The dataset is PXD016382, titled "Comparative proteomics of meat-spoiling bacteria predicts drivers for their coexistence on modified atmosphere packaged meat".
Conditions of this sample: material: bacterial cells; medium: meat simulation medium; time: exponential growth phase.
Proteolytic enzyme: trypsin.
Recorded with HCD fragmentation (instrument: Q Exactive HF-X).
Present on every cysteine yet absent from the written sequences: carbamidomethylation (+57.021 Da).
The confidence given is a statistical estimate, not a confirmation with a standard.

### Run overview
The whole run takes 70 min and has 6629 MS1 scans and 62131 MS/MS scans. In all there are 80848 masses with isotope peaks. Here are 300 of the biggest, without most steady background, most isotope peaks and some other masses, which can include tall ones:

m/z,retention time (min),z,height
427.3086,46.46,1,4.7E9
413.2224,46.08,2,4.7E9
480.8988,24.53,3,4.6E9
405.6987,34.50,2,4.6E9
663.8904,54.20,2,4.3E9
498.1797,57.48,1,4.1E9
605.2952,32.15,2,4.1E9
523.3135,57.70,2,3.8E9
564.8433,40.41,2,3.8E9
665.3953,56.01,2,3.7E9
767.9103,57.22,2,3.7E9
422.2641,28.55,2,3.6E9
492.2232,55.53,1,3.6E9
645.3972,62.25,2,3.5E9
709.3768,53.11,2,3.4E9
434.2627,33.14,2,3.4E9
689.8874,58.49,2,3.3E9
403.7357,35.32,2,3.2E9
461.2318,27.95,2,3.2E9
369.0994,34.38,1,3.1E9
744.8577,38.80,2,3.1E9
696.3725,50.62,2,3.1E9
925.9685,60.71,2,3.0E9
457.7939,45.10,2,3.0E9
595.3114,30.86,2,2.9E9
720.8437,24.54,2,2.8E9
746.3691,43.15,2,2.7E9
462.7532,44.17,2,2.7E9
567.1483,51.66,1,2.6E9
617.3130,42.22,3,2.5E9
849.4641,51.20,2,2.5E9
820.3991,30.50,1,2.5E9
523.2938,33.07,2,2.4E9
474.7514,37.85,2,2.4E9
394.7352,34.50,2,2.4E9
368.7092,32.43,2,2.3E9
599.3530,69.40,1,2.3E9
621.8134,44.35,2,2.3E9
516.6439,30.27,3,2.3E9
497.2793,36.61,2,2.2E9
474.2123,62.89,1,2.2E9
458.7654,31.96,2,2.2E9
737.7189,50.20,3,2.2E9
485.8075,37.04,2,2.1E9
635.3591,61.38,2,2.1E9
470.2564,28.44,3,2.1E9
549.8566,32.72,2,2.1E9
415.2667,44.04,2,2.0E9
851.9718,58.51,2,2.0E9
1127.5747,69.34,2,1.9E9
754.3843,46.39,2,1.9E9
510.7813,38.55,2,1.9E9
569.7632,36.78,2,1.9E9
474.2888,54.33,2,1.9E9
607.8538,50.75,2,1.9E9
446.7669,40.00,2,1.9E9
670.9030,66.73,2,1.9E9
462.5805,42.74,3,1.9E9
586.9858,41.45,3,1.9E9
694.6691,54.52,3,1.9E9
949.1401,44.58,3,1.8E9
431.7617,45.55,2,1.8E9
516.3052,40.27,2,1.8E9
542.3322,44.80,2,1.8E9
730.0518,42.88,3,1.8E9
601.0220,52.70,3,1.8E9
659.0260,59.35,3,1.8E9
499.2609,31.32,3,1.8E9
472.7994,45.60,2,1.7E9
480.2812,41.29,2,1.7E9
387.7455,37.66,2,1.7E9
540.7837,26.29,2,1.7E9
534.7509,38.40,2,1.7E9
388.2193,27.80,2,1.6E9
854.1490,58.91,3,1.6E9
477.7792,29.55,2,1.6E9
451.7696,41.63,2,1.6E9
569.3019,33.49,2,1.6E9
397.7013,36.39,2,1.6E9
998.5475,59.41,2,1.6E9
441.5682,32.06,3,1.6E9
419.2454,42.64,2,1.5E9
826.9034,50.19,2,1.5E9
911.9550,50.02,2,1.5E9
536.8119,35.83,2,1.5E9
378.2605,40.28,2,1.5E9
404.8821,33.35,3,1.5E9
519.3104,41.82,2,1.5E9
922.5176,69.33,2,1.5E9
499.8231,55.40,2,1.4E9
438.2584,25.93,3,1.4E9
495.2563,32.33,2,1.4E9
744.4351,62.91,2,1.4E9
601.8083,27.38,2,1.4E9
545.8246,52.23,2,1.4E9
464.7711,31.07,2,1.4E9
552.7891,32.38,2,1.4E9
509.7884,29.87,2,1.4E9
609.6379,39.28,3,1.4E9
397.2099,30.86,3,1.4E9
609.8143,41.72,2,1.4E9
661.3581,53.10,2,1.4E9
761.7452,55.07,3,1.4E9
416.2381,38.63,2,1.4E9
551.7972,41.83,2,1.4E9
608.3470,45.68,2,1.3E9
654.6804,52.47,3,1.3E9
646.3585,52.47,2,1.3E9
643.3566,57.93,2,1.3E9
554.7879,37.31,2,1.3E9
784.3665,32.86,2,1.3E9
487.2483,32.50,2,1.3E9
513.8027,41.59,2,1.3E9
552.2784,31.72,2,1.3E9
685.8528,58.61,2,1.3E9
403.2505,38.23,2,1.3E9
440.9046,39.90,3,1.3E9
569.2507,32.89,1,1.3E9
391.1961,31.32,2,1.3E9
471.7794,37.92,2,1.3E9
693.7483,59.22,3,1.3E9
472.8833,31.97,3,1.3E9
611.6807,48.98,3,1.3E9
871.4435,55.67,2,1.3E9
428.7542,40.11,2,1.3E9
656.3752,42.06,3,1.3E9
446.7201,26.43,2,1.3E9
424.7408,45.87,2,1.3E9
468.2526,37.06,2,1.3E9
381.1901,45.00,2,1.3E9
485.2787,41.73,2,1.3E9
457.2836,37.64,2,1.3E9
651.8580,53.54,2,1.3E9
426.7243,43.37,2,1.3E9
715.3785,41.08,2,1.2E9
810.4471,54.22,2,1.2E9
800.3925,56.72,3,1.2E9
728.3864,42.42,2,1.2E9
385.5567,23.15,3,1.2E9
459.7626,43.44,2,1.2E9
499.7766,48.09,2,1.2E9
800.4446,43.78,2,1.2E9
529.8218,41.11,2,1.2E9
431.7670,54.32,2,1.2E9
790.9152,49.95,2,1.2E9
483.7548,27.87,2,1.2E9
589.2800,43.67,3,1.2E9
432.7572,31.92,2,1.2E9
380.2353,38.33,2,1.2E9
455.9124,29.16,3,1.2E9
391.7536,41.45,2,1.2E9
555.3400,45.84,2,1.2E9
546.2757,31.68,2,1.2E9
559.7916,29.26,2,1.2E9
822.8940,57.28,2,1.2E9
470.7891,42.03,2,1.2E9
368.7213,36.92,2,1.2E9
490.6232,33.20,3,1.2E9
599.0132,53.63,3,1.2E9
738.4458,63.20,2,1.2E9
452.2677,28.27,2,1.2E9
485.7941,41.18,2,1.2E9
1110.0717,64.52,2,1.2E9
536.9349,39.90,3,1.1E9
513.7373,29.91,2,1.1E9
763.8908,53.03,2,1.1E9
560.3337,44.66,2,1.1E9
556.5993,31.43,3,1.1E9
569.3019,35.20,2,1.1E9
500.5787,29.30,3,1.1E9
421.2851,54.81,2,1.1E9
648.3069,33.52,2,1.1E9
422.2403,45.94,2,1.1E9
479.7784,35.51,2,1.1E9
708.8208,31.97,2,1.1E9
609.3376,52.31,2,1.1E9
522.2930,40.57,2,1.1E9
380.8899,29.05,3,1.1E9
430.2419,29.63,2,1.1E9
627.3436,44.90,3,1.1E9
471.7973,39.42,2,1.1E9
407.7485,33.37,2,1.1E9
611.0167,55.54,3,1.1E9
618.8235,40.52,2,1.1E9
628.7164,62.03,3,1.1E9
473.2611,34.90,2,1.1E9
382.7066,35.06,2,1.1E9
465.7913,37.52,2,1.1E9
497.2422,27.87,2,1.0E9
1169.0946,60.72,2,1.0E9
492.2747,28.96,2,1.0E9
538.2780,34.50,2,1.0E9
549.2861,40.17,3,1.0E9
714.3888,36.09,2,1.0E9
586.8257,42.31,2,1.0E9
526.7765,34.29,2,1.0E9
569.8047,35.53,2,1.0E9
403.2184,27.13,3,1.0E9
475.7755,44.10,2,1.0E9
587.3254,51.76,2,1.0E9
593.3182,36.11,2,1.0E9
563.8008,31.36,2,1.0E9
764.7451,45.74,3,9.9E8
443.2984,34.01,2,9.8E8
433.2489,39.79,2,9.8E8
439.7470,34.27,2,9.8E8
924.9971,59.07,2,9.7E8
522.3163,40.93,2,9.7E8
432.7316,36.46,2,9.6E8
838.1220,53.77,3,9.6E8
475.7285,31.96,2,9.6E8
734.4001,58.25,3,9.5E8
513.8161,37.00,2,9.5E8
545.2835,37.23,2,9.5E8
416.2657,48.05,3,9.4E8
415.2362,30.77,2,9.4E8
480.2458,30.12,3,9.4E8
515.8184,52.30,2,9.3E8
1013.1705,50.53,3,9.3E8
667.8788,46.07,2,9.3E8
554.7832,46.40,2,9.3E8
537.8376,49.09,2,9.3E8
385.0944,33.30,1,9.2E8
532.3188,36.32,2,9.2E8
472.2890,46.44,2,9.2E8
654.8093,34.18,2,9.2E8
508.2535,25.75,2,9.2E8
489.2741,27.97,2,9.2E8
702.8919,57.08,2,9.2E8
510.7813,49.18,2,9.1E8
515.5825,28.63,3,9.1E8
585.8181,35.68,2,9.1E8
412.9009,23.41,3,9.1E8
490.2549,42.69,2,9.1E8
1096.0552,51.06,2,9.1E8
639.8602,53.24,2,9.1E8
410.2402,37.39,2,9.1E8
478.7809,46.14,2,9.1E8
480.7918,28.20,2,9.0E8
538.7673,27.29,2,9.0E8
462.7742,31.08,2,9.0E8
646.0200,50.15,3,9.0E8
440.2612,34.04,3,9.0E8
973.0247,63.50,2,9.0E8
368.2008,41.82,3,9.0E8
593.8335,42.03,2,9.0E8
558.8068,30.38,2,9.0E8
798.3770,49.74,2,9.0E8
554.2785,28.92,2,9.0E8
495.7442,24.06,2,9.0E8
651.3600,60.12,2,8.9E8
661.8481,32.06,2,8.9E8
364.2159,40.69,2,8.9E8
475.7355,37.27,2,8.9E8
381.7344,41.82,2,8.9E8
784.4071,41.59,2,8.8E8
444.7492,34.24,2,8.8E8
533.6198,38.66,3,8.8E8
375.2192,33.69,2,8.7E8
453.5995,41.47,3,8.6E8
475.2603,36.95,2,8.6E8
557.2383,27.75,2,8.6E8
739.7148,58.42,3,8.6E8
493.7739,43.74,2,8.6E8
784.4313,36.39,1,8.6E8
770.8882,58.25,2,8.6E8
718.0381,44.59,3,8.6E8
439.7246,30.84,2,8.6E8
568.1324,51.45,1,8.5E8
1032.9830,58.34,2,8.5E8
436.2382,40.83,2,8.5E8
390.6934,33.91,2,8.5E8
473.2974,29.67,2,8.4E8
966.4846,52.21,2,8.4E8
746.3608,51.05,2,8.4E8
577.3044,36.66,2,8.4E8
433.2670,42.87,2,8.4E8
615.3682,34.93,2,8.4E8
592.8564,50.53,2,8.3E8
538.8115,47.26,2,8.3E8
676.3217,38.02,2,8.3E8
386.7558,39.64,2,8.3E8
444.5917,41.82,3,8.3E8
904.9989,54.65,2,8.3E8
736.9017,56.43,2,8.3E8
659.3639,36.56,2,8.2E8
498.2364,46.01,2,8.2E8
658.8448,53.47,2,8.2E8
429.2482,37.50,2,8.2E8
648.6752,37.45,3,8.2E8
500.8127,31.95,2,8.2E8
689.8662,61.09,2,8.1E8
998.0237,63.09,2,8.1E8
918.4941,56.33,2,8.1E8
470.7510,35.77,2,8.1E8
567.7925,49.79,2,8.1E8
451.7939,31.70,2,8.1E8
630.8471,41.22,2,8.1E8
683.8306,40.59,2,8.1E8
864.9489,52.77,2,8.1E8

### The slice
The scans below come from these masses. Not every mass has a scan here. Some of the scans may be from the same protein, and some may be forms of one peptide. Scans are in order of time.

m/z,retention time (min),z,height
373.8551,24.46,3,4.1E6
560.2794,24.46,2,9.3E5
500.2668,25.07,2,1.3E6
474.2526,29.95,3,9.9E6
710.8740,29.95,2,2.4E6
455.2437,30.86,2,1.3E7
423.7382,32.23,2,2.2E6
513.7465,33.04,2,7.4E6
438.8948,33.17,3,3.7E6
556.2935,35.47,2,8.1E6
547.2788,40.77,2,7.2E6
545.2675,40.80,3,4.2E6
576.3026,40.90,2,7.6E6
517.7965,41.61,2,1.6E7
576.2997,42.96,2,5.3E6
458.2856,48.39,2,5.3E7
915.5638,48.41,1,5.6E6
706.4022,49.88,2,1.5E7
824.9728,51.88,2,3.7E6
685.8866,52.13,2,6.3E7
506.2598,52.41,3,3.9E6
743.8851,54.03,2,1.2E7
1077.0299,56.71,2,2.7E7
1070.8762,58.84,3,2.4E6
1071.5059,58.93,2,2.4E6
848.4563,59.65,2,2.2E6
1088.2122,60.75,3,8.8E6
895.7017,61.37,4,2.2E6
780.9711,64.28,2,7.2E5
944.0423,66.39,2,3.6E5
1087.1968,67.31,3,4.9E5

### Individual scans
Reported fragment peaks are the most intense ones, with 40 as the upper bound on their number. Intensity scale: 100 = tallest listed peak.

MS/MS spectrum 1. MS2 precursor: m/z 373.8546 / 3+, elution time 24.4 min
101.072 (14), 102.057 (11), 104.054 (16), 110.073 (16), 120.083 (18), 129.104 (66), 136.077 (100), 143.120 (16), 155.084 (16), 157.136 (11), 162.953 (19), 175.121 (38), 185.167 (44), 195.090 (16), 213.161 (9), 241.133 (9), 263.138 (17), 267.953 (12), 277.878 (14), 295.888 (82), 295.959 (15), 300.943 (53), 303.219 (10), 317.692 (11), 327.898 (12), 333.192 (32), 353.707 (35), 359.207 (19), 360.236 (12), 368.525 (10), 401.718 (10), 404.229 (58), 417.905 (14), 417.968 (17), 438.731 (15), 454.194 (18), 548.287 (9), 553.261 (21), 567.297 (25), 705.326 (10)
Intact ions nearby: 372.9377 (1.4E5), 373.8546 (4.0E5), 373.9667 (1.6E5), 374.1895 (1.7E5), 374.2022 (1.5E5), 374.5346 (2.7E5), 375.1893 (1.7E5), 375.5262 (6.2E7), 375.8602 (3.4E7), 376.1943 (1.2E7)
Marked peaks: 175.121 is y1 +R, 333.192 is y3 +GT, 404.229 is y4 +A, 567.297 is y5 +Y, 454.194 is b4, 553.261 is b5 +V, 101.072 is immonium Q, 104.054 is immonium M, 110.073 is immonium H, 136.077 is immonium Y
Putative IDs:
#1 MGHQVYAGTR (98%)

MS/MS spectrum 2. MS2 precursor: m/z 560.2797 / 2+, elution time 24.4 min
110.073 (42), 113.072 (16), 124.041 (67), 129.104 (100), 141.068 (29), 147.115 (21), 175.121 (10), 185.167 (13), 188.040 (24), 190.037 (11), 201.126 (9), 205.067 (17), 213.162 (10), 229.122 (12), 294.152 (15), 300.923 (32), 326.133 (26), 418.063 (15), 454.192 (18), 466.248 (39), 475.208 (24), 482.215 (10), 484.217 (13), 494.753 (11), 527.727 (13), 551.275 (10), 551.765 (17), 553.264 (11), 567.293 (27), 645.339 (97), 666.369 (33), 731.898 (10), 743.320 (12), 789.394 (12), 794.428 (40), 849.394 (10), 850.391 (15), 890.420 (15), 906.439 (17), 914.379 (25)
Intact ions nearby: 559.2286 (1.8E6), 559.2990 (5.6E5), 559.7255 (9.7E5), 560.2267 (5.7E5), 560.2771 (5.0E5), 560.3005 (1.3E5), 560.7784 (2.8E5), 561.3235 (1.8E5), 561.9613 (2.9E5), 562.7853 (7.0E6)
The same neutral mass as scan 1, in a different charge state and at about the same time. Shared peaks include that scan's b4, b5, y1 and y5.
Marked peaks: 175.121 is y1 +R, 567.293 is y5, 666.369 is y6 +V, 794.428 is y7 +Q, 466.248 is y8++ +H, 494.753 is y9++ +G, 326.133 is b3 +MGH, 454.192 is b4 +Q, 553.264 is b5 +V, 551.275 is p-H2O++, 551.765 is p-NH3++, 110.073 is immonium H
Putative IDs:
#1 MGHQVYAGTR (99%)

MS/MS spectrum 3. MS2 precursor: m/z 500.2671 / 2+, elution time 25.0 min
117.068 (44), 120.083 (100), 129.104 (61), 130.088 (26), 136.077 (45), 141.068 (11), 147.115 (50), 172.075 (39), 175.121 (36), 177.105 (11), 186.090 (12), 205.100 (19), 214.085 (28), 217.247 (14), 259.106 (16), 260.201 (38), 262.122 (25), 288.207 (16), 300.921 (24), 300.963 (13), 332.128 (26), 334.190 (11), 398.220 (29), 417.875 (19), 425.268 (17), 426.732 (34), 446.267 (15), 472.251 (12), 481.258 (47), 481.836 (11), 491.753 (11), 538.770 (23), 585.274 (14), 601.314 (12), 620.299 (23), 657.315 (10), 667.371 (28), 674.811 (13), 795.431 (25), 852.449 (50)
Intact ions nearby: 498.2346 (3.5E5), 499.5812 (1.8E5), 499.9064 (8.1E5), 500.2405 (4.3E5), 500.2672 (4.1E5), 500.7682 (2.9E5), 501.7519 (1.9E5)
Marked peaks: 175.121 is y1 +R, 288.207 is y2 +I, 425.268 is y3 +H, 667.371 is y5 +NQ, 334.190 is y5++, 795.431 is y7 +GA, 398.220 is y7++, 852.449 is y8 +G, 426.732 is y8++, 205.100 is b2 +FG, 262.122 is b3 +G, 177.105 is a2, 491.753 is p-NH3++, 186.090 is internal GGA, 120.083 is immonium F
Putative IDs:
#1 FGGANQHIR (99%)

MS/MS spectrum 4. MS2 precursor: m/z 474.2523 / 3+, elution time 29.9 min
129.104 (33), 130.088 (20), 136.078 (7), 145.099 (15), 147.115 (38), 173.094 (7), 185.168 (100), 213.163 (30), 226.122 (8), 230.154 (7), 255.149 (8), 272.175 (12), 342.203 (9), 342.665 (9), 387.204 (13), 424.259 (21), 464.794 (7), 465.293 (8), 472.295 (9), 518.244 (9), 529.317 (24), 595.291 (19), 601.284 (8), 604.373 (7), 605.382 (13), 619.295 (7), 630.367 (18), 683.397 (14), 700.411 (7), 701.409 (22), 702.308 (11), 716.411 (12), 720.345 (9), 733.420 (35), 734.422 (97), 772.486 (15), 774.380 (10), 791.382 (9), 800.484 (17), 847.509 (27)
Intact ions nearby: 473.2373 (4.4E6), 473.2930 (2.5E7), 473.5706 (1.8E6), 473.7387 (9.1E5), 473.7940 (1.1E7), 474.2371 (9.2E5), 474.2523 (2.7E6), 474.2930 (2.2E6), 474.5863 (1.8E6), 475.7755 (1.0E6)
Marked peaks: 272.175 is y2 +PR, 472.295 is y4 +TV, 529.317 is y5 +G, 630.367 is y6 +T, 701.409 is y7 +A, 387.204 is b3 +RTE, 518.244 is b4 +M, 619.295 is b5 +T, 720.345 is b6 +T, 791.382 is b7 +A, 255.149 is y2-NH3, 683.397 is y7-H2O, 342.203 is y7-H2O++, 601.284 is b5-H2O
Putative IDs:
#1 RTEMTTATGTVPR (99%)

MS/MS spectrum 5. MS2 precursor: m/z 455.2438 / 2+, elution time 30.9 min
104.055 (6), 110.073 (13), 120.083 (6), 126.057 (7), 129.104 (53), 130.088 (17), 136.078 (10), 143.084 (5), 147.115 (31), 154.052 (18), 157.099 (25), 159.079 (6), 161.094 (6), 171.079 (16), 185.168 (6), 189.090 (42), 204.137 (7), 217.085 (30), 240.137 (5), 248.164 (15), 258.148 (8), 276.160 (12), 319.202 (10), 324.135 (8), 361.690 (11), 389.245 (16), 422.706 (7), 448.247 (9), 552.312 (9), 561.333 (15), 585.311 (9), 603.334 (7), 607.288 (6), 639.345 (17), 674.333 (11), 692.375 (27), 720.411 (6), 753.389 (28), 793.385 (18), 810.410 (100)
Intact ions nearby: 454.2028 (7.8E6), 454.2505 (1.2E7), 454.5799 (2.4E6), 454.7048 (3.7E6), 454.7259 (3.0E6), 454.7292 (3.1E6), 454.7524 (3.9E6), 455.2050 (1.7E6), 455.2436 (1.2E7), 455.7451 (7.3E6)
Marked peaks: 147.115 is y1 +K, 276.160 is y2 +E, 389.245 is y3 +L, 552.312 is y4 +Y, 639.345 is y5 +S, 753.389 is y6 +N, 810.410 is y7 +G, 157.099 is b2 +VG, 130.088 is y1-NH3, 258.148 is y2-H2O, 793.385 is y7-NH3, 129.104 is a2, 136.078 is immonium Y
Putative IDs:
#1 VGNSYLEK (99%)
Probably co-isolated: SEMLEATK, charge 2, m/z 454.73; its peaks: 217.085 is b2, 248.164 is y2, 319.202 is y3, 448.247 is y4, 561.333 is y5, 692.375 is y6

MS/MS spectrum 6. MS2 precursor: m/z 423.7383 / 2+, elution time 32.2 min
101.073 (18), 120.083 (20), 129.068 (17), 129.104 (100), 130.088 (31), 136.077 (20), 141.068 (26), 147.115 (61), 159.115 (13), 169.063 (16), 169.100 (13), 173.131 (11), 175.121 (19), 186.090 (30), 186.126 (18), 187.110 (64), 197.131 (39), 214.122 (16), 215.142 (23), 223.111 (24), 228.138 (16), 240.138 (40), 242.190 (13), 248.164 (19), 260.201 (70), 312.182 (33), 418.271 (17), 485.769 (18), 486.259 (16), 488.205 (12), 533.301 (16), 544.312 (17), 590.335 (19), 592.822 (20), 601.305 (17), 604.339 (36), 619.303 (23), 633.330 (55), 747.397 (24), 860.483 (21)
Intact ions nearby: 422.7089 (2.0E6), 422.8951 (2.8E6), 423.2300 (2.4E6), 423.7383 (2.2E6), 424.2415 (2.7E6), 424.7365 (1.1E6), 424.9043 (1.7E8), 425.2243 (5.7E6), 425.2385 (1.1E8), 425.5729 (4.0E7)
Marked peaks: no ion series assigned
Putative IDs: none found

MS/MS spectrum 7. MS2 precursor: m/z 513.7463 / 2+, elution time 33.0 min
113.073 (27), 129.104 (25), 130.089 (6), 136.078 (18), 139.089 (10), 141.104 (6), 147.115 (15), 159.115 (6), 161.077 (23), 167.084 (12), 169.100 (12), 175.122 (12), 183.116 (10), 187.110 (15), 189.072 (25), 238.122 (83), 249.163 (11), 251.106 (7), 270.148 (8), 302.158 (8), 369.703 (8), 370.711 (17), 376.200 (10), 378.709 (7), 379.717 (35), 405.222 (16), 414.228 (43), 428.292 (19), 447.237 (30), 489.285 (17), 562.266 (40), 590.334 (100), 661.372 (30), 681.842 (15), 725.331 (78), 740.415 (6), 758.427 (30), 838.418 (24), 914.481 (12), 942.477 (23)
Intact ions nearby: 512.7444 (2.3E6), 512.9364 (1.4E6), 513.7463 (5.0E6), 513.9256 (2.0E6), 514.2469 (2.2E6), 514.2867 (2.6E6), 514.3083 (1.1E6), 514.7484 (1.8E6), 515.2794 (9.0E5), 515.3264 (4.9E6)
Marked peaks: 175.122 is y1 +R, 447.237 is y4 +SQG, 562.266 is y5 +D, 725.331 is y6 +Y, 838.418 is y7 +I, 189.072 is b2 +GM, 302.158 is b3 +I, 161.077 is a2, 136.078 is immonium Y
Putative IDs:
#1 GMIYDSQGR (99%)

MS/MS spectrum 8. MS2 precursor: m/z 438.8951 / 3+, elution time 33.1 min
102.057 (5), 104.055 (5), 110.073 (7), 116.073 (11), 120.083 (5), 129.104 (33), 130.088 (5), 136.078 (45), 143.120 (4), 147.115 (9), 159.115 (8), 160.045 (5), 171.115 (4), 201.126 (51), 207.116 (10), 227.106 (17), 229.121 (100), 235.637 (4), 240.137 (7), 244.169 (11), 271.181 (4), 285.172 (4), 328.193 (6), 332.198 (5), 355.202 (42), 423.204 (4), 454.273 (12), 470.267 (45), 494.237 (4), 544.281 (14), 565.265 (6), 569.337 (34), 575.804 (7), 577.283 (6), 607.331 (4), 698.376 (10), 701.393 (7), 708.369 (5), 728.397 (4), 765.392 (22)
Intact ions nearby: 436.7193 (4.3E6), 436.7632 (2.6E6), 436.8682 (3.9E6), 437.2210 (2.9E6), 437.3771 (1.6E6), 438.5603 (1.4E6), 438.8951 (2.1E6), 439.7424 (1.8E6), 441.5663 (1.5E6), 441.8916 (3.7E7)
Marked peaks: 147.115 is y1 +K, 332.198 is y3 +QG, 544.281 is y5 +PD, 728.397 is y7 +AL, 575.804 is y11++, 129.104 is y1-H2O, 130.088 is y1-NH3, 207.116 is a2, 110.073 is immonium H, 136.078 is immonium Y
Putative IDs:
#1 YAVDHALPDQGK as its M+1 isotope (85%)

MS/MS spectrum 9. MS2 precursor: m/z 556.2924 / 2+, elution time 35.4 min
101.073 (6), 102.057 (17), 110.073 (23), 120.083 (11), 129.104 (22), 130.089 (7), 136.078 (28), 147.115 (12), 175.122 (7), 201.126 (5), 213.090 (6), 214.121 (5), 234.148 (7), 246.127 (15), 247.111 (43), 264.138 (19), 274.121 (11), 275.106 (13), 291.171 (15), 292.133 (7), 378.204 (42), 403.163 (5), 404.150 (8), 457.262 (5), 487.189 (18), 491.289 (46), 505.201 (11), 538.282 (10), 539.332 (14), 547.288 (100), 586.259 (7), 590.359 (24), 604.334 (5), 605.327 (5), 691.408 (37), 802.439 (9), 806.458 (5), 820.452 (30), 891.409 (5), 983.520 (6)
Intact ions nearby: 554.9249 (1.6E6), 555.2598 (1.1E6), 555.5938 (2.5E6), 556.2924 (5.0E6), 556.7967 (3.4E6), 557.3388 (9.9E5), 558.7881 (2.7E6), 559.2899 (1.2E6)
Marked peaks: 147.115 is y1 +K, 234.148 is y2 +S, 291.171 is y3 +G, 378.204 is y4 +S, 491.289 is y5 +L, 590.359 is y6 +V, 691.408 is y7 +T, 820.452 is y8 +E, 983.520 is y9 +Y, 292.133 is b2 +QY, 129.104 is y1-H2O, 130.089 is y1-NH3, 802.439 is y8-H2O, 274.121 is b2-H2O, 275.106 is b2-NH3, 403.163 is b3-H2O, 404.150 is b3-NH3, 505.201 is b4-NH3, 101.073 is a1, 264.138 is a2, 547.288 is p-H2O++, 201.126 is internal TV, 102.057 is immonium E, 136.078 is immonium Y
Putative IDs:
#1 QYETVLSGSK (99%)

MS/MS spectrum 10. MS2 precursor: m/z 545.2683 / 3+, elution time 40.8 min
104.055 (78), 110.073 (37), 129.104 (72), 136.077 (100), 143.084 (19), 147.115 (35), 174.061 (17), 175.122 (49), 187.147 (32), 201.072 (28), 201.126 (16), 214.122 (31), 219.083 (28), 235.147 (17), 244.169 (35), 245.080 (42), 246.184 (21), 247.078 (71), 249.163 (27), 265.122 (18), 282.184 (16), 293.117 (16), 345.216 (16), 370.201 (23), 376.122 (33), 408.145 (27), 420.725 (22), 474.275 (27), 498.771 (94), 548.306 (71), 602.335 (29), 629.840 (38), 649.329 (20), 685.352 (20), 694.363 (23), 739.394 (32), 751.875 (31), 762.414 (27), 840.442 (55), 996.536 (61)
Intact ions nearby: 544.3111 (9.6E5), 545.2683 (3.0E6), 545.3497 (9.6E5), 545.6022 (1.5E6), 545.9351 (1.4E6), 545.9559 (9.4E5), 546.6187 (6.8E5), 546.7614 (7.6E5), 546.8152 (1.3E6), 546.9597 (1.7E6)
Marked peaks: 175.122 is y1 +R, 474.275 is y4 +LAD, 602.335 is y5 +Q, 739.394 is y6 +H, 370.201 is y6++, 840.442 is y7 +T, 420.725 is y7++, 996.536 is y9 +GV, 498.771 is y9++, 548.306 is y10++ +V, 629.840 is y11++ +Y, 694.363 is y12++ +E, 751.875 is y13++ +D, 247.078 is b2 +MD, 376.122 is b3 +E, 685.352 is y12-H2O++, 219.083 is a2, 201.126 is internal VT, 245.080 is internal DE, 265.122 is internal EY-CO, 293.117 is internal EY, 408.145 is internal DEY, 104.055 is immonium M, 110.073 is immonium H, 136.077 is immonium Y
Putative IDs:
#1 MDEYVGVTHQLADR (99%)

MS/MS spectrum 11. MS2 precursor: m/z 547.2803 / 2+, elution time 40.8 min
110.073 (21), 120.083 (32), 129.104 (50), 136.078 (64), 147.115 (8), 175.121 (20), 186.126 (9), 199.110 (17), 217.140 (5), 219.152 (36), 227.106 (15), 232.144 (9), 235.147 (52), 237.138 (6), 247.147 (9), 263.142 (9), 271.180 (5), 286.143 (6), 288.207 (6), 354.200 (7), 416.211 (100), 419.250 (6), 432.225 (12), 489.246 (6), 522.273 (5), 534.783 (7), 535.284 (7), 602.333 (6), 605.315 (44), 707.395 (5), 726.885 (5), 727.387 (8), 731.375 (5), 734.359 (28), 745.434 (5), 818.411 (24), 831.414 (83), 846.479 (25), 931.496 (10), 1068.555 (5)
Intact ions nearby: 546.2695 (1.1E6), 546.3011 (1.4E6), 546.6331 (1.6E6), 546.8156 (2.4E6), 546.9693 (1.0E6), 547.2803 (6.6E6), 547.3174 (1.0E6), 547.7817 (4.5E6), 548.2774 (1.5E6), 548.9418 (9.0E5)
Marked peaks: 175.121 is y1 +R, 288.207 is y2 +L, 419.250 is y3 +M, 605.315 is y5 +GE, 734.359 is y6 +E, 831.414 is y7 +P, 416.211 is y7++, 263.142 is b2 +VY, 489.246 is b4 +PE, 271.180 is y2-NH3, 235.147 is a2, 199.110 is internal PE-CO, 227.106 is internal PE, 136.078 is immonium Y
Putative IDs:
#1 VYPEGEMLR (99%)
Probably co-isolated: GKDGLVHISELANER, charge 3, m/z 546.63; its peaks: 186.126 is b2, 602.333 is y5, 707.395 is b7, 731.375 is y6, 818.411 is y7, 931.496 is y8, 1068.555 is y9

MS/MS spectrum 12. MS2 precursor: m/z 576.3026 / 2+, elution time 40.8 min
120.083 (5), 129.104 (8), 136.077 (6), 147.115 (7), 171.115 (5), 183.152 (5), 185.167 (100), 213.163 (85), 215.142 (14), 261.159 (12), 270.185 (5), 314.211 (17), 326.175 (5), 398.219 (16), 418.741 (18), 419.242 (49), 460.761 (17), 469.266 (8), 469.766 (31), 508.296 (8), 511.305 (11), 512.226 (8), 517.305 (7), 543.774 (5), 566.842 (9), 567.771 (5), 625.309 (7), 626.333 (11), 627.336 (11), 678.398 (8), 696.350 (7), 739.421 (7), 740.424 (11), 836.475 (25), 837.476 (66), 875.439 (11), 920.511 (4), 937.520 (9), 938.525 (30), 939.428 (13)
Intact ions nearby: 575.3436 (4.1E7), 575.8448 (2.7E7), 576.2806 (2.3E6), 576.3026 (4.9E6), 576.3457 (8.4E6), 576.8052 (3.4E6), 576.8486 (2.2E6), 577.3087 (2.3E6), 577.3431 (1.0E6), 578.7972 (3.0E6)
Marked peaks: 147.115 is y1 +K, 512.226 is y4 +SM[Oxidation]M, 625.309 is y5 +L, 696.350 is y6 +A, 939.428 is y8 +DQ, 213.163 is b2 +VL, 129.104 is y1-H2O, 875.439 is y8-CH4SO, 185.167 is a2
Putative IDs:
#1 VLDQALSM[Oxidation]MK (50%)
#2 VLDQALSMM[Oxidation]K (45%)
The doubt is over which residue is modified.
Probably co-isolated: VLTPLDIHNK, charge 2, m/z 575.34; its peaks: 261.159 is y2, 314.211 is b3, 398.219 is y3, 511.305 is y4, 626.333 is y5, 739.421 is y6, 836.475 is y7, 937.520 is y8

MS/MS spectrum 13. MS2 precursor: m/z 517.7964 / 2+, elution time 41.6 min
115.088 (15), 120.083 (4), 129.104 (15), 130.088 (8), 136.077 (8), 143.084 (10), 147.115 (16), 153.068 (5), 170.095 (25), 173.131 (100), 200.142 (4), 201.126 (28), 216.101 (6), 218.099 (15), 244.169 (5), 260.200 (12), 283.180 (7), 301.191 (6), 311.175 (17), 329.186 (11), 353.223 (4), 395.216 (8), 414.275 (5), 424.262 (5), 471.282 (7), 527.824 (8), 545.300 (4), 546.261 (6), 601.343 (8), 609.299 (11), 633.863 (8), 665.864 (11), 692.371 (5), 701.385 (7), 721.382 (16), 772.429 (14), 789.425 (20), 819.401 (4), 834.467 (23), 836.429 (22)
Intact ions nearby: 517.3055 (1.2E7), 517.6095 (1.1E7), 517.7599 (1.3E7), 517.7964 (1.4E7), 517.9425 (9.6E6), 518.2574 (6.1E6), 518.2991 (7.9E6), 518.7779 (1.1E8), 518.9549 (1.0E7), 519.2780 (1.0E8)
Marked peaks: 147.115 is y1 +K, 721.382 is y7, 834.467 is y8 +L, 201.126 is b2 +SI, 129.104 is y1-H2O, 130.088 is y1-NH3, 353.223 is b4-H2O, 173.131 is a2
Putative IDs:
#1 SILGSVTTEK (90%)

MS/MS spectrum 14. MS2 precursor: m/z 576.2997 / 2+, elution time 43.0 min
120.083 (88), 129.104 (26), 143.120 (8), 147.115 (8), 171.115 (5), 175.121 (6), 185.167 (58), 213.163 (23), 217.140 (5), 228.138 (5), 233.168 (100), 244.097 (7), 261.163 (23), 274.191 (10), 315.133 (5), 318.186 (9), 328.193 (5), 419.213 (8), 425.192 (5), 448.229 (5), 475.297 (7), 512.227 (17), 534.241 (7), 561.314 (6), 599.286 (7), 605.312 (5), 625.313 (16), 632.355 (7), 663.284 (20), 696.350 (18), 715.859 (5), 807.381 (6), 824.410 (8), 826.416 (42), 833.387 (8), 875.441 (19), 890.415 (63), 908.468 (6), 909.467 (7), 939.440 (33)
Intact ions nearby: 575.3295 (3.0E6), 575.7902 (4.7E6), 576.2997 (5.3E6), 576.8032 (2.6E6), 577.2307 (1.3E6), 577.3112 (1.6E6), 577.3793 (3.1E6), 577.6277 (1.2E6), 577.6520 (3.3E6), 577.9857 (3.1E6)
Marked peaks: 147.115 is y1 +K, 425.192 is y3 +MM[Oxidation], 512.227 is y4 +S, 625.313 is y5 +L, 696.350 is y6 +A, 824.410 is y7 +Q, 939.440 is y8 +D, 213.163 is b2 +VL, 328.193 is b3 +D, 129.104 is y1-H2O, 448.229 is y4-CH4SO, 561.314 is y5-CH4SO, 632.355 is y6-CH4SO, 807.381 is y7-NH3, 875.441 is y8-CH4SO, 185.167 is a2, 315.133 is internal DQA
Putative IDs:
#1 VLDQALSMM[Oxidation]K (55%)
#2 VLDQALSM[Oxidation]MK (45%)
The doubt is over which residue is modified.
Probably co-isolated: FLGGIEDM[Oxidation]PR, charge 2, m/z 575.79; its peaks: 175.121 is y1, 261.163 is b2, 318.186 is b3, 419.213 is y3, 534.241 is y4, 663.284 is y5, 890.415 is y8

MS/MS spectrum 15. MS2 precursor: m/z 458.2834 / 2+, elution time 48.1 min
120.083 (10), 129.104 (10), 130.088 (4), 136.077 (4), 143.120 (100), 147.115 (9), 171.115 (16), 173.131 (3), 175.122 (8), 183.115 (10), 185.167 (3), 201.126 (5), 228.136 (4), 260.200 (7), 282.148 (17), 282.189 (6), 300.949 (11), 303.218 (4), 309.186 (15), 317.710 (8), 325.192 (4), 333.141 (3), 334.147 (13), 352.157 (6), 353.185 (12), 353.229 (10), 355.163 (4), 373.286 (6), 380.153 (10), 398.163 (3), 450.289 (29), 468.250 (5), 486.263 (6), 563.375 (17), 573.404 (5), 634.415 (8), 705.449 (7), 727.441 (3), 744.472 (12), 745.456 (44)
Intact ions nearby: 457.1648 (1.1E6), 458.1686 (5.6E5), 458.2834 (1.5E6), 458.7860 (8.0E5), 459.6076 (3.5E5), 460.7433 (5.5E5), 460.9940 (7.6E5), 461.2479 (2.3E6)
Marked peaks: 175.122 is y1 +R, 303.218 is y2 +K, 450.289 is y3 +F, 563.375 is y4 +I, 282.189 is y4++, 634.415 is y5 +A, 317.710 is y5++, 705.449 is y6 +A, 353.229 is y6++, 282.148 is b3 +[Gln->pyro-Glu]-QVA, 353.185 is b4 +A, 183.115 is a2, 325.192 is a4, 120.083 is immonium F
Putative IDs:
#1 [Gln->pyro-Glu]-QVAAIFKR (90%)

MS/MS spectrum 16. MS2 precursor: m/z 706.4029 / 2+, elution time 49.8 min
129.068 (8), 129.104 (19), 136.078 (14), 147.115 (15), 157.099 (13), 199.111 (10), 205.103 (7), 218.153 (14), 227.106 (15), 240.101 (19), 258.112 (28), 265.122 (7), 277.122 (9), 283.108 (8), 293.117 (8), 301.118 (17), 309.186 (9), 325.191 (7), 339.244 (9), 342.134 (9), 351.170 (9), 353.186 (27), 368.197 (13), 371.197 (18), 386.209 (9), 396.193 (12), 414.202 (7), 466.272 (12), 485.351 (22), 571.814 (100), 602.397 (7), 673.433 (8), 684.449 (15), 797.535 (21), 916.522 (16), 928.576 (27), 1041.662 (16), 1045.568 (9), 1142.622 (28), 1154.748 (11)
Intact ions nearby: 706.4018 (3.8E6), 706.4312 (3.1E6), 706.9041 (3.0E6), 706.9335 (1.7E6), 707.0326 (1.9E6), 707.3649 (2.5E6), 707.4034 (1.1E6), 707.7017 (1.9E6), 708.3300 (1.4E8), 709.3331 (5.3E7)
Marked peaks: 147.115 is y1 +K, 218.153 is y2 +A, 602.397 is y6, 673.433 is y7 +A, 916.522 is y9 +DQ, 1045.568 is y10 +E, 1142.622 is y11 +P, 571.814 is y11++, 157.099 is b2 +VG, 129.104 is a2, 342.134 is internal PED
Putative IDs:
#1 VGLPEDQASALLAK (99%)

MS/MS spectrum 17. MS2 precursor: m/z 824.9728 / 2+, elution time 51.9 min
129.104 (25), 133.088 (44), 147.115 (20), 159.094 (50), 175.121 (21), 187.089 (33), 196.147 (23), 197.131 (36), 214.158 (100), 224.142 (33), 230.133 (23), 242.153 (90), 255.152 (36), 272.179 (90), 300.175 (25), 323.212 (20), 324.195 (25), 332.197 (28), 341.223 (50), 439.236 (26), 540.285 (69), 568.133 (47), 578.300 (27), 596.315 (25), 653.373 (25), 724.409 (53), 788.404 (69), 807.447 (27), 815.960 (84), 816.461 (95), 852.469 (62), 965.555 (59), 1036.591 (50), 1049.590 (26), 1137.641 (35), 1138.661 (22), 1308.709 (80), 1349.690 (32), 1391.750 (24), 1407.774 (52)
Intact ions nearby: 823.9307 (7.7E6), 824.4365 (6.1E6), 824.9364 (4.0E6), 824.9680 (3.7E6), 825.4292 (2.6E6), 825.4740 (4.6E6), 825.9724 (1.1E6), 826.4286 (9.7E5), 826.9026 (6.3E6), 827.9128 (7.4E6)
Marked peaks: 175.121 is y1 +R, 439.236 is y3 +YT, 540.285 is y4 +T, 653.373 is y5 +I, 724.409 is y6 +A, 852.469 is y7 +Q, 965.555 is y8 +L, 1036.591 is y9 +A, 1137.641 is y10 +T, 1308.709 is y12 +GN, 1407.774 is y13 +V, 242.153 is b2 +QL, 341.223 is b3 +V, 224.142 is b2-H2O, 323.212 is b3-H2O, 324.195 is b3-NH3, 596.315 is b6-NH3, 214.158 is a2, 815.960 is p-H2O++, 816.461 is p-H2O++ isotope
Putative IDs:
#1 QLVGNTALQAITYTR (90%)

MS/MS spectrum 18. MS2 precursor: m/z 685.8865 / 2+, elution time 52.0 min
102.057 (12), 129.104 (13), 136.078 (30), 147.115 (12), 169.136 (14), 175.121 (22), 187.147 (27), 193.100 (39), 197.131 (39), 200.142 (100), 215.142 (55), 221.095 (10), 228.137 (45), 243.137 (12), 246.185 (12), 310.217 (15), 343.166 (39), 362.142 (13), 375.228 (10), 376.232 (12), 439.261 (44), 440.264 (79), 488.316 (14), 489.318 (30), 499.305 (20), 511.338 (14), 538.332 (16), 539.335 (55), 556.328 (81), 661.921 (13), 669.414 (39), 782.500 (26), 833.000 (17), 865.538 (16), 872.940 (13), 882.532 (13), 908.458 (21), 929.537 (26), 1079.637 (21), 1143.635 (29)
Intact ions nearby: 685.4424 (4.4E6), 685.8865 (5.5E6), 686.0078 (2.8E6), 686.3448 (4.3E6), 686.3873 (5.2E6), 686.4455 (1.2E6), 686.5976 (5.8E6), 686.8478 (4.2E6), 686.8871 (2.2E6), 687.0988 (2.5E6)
Marked peaks: 175.121 is y1 +R, 499.305 is y4 +PQV, 556.328 is y5 +G, 669.414 is y6 +L, 782.500 is y7 +L, 929.537 is y8 +M[Oxidation], 1143.635 is y10 +DV, 228.137 is b2 +NI, 343.166 is b3 +D, 865.538 is y8-CH4SO, 1079.637 is y10-CH4SO, 200.142 is a2, 362.142 is internal DVM[Oxidation]
Putative IDs:
#1 NIDVM[Oxidation]LLGPQVR (99%)

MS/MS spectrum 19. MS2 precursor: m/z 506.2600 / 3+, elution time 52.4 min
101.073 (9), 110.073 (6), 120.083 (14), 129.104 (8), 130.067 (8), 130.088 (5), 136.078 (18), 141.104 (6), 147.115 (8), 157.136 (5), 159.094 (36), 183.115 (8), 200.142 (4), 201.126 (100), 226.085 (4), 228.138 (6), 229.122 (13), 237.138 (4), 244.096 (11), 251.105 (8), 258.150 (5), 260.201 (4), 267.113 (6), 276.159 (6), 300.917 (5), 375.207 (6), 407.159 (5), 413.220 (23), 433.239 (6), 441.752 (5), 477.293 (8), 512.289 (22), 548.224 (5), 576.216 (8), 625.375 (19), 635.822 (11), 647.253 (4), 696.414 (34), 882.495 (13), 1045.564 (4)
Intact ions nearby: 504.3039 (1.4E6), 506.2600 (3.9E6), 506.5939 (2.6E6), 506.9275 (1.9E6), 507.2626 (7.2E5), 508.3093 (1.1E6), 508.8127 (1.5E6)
Marked peaks: 147.115 is y1 +K, 276.159 is y2 +E, 413.220 is y3 +H, 512.289 is y4 +V, 625.375 is y5 +I, 696.414 is y6 +A, 882.495 is y7 +W, 441.752 is y7++, 1045.564 is y8 +Y, 229.122 is b2 +DL, 129.104 is y1-H2O, 130.088 is y1-NH3, 258.150 is y2-H2O, 433.239 is y7-NH3++, 635.822 is y10-H2O++, 201.126 is a2, 237.138 is internal VH, 244.096 is internal QD, 267.113 is internal HE, 407.159 is internal QDY, 101.073 is immonium Q, 110.073 is immonium H, 136.078 is immonium Y, 159.094 is immonium W
Putative IDs:
#1 DLQDYWAIVHEK (99%)

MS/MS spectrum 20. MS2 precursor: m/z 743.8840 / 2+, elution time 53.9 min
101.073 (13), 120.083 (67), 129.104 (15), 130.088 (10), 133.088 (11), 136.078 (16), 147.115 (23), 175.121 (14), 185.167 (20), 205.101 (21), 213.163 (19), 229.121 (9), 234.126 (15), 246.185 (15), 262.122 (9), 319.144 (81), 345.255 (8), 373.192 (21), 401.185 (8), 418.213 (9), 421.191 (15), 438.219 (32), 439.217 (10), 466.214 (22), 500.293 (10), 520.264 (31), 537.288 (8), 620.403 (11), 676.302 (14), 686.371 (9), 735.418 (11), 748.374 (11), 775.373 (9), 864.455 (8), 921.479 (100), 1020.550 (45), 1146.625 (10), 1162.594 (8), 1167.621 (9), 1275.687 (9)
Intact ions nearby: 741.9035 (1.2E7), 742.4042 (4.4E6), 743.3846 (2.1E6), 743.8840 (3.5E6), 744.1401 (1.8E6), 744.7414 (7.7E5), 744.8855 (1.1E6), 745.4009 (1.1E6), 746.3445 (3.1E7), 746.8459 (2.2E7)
Marked peaks: no ion series assigned
Putative IDs: unknown

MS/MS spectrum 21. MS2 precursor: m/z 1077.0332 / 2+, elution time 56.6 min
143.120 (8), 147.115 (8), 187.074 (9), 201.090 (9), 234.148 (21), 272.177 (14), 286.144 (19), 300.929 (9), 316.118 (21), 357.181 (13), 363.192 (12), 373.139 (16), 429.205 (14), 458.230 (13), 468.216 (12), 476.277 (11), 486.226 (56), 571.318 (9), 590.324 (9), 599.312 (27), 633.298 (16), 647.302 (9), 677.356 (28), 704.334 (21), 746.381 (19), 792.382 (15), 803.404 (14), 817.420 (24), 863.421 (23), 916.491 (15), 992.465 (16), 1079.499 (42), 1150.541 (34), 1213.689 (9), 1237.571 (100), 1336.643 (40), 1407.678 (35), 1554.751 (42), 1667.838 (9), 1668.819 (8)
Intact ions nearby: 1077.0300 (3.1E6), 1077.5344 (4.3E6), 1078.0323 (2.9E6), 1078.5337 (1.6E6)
Marked peaks: 147.115 is y1 +K, 234.148 is y2 +S, 363.192 is y3 +E, 476.277 is y4 +L, 590.324 is y5 +N, 677.356 is y6 +S, 792.382 is y7 +D, 863.421 is y8 +A, 992.465 is y9 +E, 1079.499 is y10 +S, 1150.541 is y11 +A, 1237.571 is y12 +S, 1336.643 is y13 +V, 1407.678 is y14 +A, 1554.751 is y15 +F, 1667.838 is y16 +I, 286.144 is b3 +GID, 357.181 is b4 +A, 486.226 is b5 +E, 599.312 is b6 +I, 746.381 is b7 +F, 817.420 is b8 +A, 916.491 is b9 +V, 468.216 is b5-H2O, 143.120 is a2, 458.230 is a5, 571.318 is a6, 187.074 is internal DA, 201.090 is internal AE, 316.118 is internal DAE, 429.205 is internal IDAE
Putative IDs:
#1 GIDAEIFAVSASEADSNLESK (99%)

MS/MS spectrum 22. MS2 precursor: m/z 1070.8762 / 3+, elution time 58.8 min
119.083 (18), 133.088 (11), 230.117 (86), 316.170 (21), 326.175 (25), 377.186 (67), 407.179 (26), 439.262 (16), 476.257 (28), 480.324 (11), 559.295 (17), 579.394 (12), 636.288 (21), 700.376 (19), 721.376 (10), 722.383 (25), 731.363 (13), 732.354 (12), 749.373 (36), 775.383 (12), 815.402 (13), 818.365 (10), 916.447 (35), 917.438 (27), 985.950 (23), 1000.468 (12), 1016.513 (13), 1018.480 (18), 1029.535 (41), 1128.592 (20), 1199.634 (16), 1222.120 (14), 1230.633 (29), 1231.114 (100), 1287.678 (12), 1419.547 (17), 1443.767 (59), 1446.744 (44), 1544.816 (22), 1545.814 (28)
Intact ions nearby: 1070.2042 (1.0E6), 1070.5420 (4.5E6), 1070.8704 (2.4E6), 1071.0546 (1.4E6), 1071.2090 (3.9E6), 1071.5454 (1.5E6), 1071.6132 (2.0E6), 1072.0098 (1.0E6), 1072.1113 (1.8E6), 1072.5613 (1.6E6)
Marked peaks: 700.376 is y6, 815.402 is y7 +D, 916.447 is y8 +T, 1029.535 is y9 +I, 1128.592 is y10 +V, 1199.634 is y11 +A, 1443.767 is y13 +PF, 722.383 is y13++, 1544.816 is y14 +T, 1231.114 is y24++, 1287.678 is y25++ +I, 230.117 is b2 +TQ, 377.186 is b3 +F, 476.257 is b4 +V, 636.288 is b5 +C, 749.373 is b6 +I, 1222.120 is y24-H2O++, 731.363 is b6-H2O, 732.354 is b6-NH3, 721.376 is a6, 316.170 is internal PFA, 407.179 is internal FVC, 1545.814 is y14 isotope
Putative IDs:
#1 TQFVCIPTTSGTGSEVTPFAVITDSETHVK as its M+1 isotope (90%)

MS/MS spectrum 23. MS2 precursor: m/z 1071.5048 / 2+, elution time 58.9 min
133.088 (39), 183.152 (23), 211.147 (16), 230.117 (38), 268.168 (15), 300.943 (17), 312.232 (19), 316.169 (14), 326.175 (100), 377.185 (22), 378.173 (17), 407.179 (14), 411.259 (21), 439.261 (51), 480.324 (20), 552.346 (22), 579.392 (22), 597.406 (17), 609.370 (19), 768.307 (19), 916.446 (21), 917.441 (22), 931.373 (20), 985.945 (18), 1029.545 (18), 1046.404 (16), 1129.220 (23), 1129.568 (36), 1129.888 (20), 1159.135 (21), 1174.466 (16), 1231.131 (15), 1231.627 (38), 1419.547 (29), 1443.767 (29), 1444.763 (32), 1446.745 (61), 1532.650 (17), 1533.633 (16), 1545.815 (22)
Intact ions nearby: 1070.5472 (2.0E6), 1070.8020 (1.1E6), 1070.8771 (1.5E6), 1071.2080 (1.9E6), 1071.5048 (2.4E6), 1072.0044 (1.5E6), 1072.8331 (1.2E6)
Marked peaks: 768.307 is y7, 931.373 is y8 +Y, 1046.404 is y9 +D, 1174.466 is y10 +Q, 1419.547 is y12 +NM, 1532.650 is y13 +I, 985.945 is y17++, 268.168 is b3 +GIP, 609.370 is b6 +LDI
Putative IDs:
#1 GIPLDIINMQDYGMM[Oxidation]NGDK as its M+1 isotope (50%)
#2 GIPLDIINMQDYGM[Oxidation]MNGDK as its M+1 isotope (35%)
The doubt is over which residue is modified.

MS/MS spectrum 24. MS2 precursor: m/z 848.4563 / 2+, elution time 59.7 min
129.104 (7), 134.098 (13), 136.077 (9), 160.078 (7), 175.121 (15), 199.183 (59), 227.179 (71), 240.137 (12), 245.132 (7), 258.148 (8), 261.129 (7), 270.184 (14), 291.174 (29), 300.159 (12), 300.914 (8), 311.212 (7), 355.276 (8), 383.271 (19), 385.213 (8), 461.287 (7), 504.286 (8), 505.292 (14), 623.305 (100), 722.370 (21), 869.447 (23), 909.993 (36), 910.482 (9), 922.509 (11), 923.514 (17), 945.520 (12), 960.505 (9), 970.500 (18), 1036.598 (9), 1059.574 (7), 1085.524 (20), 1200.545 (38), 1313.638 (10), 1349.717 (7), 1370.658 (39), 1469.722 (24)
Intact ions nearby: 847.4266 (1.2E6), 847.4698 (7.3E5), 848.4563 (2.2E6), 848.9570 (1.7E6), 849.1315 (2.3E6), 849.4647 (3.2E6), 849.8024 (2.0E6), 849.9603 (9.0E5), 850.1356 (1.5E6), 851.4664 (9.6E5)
Marked peaks: 175.121 is y1 +R, 623.305 is y5, 722.370 is y6 +V, 869.447 is y7 +F, 970.500 is y8 +T, 1085.524 is y9 +D, 1200.545 is y10 +D, 1313.638 is y11 +L, 1370.658 is y12 +G, 1469.722 is y13 +V, 227.179 is b2 +II, 383.271 is b4 +VG, 199.183 is a2, 355.276 is a4, 270.184 is internal IVG, 385.213 is internal VGLD, 136.077 is immonium Y
Putative IDs:
#1 IIVGLDDTFVPMGYR (99%)

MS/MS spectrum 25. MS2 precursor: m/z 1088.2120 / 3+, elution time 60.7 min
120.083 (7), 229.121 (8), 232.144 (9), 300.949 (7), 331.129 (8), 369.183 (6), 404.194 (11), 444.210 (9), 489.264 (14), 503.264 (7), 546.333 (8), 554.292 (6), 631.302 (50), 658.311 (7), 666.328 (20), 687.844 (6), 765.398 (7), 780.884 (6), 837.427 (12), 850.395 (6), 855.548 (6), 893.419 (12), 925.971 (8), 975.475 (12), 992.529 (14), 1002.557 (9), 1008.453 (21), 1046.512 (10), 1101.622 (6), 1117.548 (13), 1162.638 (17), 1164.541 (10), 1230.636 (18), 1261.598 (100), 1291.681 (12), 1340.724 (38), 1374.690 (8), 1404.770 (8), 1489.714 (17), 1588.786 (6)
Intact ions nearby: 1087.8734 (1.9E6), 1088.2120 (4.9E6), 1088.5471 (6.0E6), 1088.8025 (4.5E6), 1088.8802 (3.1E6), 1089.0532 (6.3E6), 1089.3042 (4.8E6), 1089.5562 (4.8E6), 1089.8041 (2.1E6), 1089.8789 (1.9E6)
Marked peaks: 489.264 is y3 +WQR, 893.419 is y7, 1008.453 is y8 +D, 1164.541 is y10 +GV, 1261.598 is y11 +P, 631.302 is y11++, 1374.690 is y12 +L, 687.844 is y12++, 1489.714 is y13 +D, 1588.786 is y14 +V, 975.475 is b9, 1046.512 is b10 +A, 1117.548 is b11 +A, 1230.636 is b12 +I, 780.884 is b15++ +SEN, 837.427 is b16++ +L, 229.121 is internal DL, 331.129 is internal SEN, 369.183 is internal PGVD
Putative IDs:
#1 SKDVSDTEIAAISENLVDLPGVDTSTDWQR as its M+1 isotope (90%)

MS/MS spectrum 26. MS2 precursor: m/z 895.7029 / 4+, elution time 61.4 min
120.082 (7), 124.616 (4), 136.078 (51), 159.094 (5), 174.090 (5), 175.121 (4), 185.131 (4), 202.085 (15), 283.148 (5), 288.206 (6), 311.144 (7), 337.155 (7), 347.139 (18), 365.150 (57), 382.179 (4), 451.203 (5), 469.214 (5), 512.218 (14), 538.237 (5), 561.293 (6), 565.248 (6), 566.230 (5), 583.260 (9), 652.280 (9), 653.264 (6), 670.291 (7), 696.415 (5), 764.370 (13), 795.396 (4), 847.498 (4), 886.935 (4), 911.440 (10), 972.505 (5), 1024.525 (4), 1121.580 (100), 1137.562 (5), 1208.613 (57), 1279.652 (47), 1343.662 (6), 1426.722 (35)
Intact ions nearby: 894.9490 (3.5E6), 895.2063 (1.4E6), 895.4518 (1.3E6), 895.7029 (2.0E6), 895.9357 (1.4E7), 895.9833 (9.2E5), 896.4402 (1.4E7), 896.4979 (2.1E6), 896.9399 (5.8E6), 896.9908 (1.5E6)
Marked peaks: no ion series assigned
Putative IDs: unknown

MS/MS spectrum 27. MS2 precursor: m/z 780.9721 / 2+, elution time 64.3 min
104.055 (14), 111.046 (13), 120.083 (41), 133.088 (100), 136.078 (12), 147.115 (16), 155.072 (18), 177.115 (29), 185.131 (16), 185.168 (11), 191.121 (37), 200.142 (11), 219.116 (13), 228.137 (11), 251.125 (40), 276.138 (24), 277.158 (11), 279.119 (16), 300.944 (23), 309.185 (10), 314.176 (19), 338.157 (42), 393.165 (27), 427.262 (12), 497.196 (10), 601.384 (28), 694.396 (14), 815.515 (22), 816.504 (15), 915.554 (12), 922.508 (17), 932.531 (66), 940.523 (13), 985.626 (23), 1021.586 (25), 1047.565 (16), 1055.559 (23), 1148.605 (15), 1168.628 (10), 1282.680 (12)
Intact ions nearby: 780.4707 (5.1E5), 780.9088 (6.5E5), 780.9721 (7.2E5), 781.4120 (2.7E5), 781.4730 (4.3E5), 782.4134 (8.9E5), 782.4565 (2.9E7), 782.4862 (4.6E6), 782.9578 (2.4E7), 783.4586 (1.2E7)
Marked peaks: 694.396 is y6, 922.508 is y8 +VE, 1021.586 is y9 +V, 185.131 is b2 +AI, 314.176 is b3 +E, 427.262 is b4 +L, 136.078 is immonium Y
Putative IDs:
#1 AIELLVVEGLVYSR (90%)
Probably co-isolated: MFNLDFDSVVFVK, charge 2, m/z 780.91; its peaks: 147.115 is y1, 279.119 is b2, 393.165 is b3, 940.523 is y8, 1055.559 is y9, 1282.680 is y11

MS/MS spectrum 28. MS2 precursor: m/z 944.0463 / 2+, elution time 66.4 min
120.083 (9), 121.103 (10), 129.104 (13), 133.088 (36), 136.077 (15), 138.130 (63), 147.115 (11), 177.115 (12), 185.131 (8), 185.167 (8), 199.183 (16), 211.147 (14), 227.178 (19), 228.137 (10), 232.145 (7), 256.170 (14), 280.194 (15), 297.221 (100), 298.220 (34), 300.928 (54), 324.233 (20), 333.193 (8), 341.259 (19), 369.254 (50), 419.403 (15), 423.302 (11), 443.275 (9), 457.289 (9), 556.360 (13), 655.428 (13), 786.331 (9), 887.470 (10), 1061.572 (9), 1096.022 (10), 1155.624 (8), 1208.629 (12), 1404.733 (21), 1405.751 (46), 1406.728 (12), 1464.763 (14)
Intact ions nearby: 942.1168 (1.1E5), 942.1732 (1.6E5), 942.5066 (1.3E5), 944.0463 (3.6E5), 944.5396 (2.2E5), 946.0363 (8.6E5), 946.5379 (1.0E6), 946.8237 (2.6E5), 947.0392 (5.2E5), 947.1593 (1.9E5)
Marked peaks: no ion series assigned
Putative IDs: no peptide assigned

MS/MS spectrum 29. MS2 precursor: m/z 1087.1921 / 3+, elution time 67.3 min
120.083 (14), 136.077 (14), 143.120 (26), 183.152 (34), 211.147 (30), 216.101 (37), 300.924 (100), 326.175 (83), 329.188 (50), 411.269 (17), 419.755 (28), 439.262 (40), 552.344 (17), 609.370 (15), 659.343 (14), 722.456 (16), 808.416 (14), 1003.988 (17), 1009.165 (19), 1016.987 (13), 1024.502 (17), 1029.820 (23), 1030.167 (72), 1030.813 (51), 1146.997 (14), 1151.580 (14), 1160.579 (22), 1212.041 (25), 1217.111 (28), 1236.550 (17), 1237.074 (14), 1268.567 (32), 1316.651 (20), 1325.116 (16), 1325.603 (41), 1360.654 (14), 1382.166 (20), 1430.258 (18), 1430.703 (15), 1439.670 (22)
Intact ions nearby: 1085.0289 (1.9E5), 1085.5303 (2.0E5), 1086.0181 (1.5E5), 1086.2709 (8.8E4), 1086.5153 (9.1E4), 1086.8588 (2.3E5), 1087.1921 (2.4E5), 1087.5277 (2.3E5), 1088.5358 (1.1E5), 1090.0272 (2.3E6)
Marked peaks: 808.416 is y7, 1212.041 is y21++, 1439.670 is y25++, 609.370 is b6, 722.456 is b7 +I, 1430.703 is b13, 1325.603 is b24++, 1382.166 is b25++ +L, 1316.651 is b24-H2O++, 143.120 is a2, 136.077 is immonium Y
Putative IDs:
#1 GIPLDIINMQDYGM[Oxidation]MN[Deamidated]GDKVLDQALSMMK as its M+1 isotope (50%)

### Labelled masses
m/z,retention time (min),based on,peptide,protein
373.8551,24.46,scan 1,MGHQVYAGTR,NAD(P)H-binding protein (A0AAW9K5F4)
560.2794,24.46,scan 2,MGHQVYAGTR,NAD(P)H-binding protein (A0AAW9K5F4)
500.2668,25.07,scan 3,FGGANQHIR,GntR family transcriptional regulator (A0AAW9JL05)
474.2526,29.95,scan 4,RTEMTTATGTVPR,Penicillin-binding protein 2 (A0AAW9K055)
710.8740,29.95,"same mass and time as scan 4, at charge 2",RTEMTTATGTVPR,Penicillin-binding protein 2 (A0AAW9K055)
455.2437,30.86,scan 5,VGNSYLEK,Penicillin-binding protein 2 (A0AAW9K055)
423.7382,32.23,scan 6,unassigned,-
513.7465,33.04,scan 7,GMIYDSQGR,Penicillin-binding protein 2 (A0AAW9K055)
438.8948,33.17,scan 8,YAVDHALPDQGK as its M+1 isotope,GntR family transcriptional regulator (A0AAW9JL05)
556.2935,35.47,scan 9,QYETVLSGSK,Penicillin-binding protein 2 (A0AAW9K055)
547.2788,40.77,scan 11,VYPEGEMLR,Penicillin-binding protein 2 (A0AAW9K055)
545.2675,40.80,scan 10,MDEYVGVTHQLADR,GntR family transcriptional regulator (A0AAW9JL05)
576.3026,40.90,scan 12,VLDQALSM[Oxidation]MK (site uncertain),PTS sugar transporter subunit IIB (A0AAW9K8Q3)
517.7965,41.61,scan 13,SILGSVTTEK,Penicillin-binding protein 2 (A0AAW9K055)
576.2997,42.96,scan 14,VLDQALSMM[Oxidation]K (site uncertain),PTS sugar transporter subunit IIB (A0AAW9K8Q3)
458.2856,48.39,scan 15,[Gln->pyro-Glu]-QVAAIFKR,Penicillin-binding protein 2 (A0AAW9K055)
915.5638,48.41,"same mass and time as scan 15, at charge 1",[Gln->pyro-Glu]-QVAAIFKR,Penicillin-binding protein 2 (A0AAW9K055)
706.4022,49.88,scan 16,VGLPEDQASALLAK,Penicillin-binding protein 2 (A0AAW9K055)
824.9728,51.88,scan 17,QLVGNTALQAITYTR,Penicillin-binding protein 2 (A0AAW9K055)
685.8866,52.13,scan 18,NIDVM[Oxidation]LLGPQVR,PTS sugar transporter subunit IIB (A0AAW9K8Q3)
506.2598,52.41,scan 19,DLQDYWAIVHEK,Penicillin-binding protein 2 (A0AAW9K055)
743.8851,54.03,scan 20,unassigned,-
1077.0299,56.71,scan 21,GIDAEIFAVSASEADSNLESK,PTS sugar transporter subunit IIB (A0AAW9K8Q3)
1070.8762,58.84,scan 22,TQFVCIPTTSGTGSEVTPFAVITDSETHVK as its M+1 isotope,adhE
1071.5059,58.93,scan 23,GIPLDIINMQDYGMM[Oxidation]NGDK as its M+1 isotope (site uncertain),PTS sugar transporter subunit IIB (A0AAW9K8Q3)
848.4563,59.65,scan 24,IIVGLDDTFVPMGYR,Amino acid ABC transporter substrate-binding protein (A0AAW9JY36)
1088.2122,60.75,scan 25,SKDVSDTEIAAISENLVDLPGVDTSTDWQR as its M+1 isotope,Penicillin-binding protein 2 (A0AAW9K055)
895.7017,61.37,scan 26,unassigned,-
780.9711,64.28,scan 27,AIELLVVEGLVYSR,GntR family transcriptional regulator (A0AAW9JL05)
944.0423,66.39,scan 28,unassigned,-
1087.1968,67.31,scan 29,GIPLDIINMQDYGM[Oxidation]MN[Deamidated]GDKVLDQALSMMK as its M+1 isotope (uncertain),"PTS sugar transporter subunit IIB (A0AAW9K8Q3), if the peptide is right"

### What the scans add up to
- Scans 3, 8, 10 and 27: 4 peptides of GntR family transcriptional regulator (RAK27_00955, A0AAW9JL05). These scans cover residues 20-31, 46-59, 80-93 and 174-182 of its 239 residues.
- Scans 4, 5, 7, 9, 11, 13, 15, 16, 17, 19 and 25: 11 peptides of Penicillin-binding protein 2 (RAK27_06290, A0AAW9K055). These scans cover residues 54-90, 124-135, 175-182, 196-258 and 266-283 of its 684 residues.
- Scans 12, 14, 18, 21 and 23: 4 peptides of PTS sugar transporter subunit IIB (RAK27_08310, A0AAW9K8Q3). These scans cover residues 31-63 and 77-105 of its 105 residues. Scan 29 may belong here too.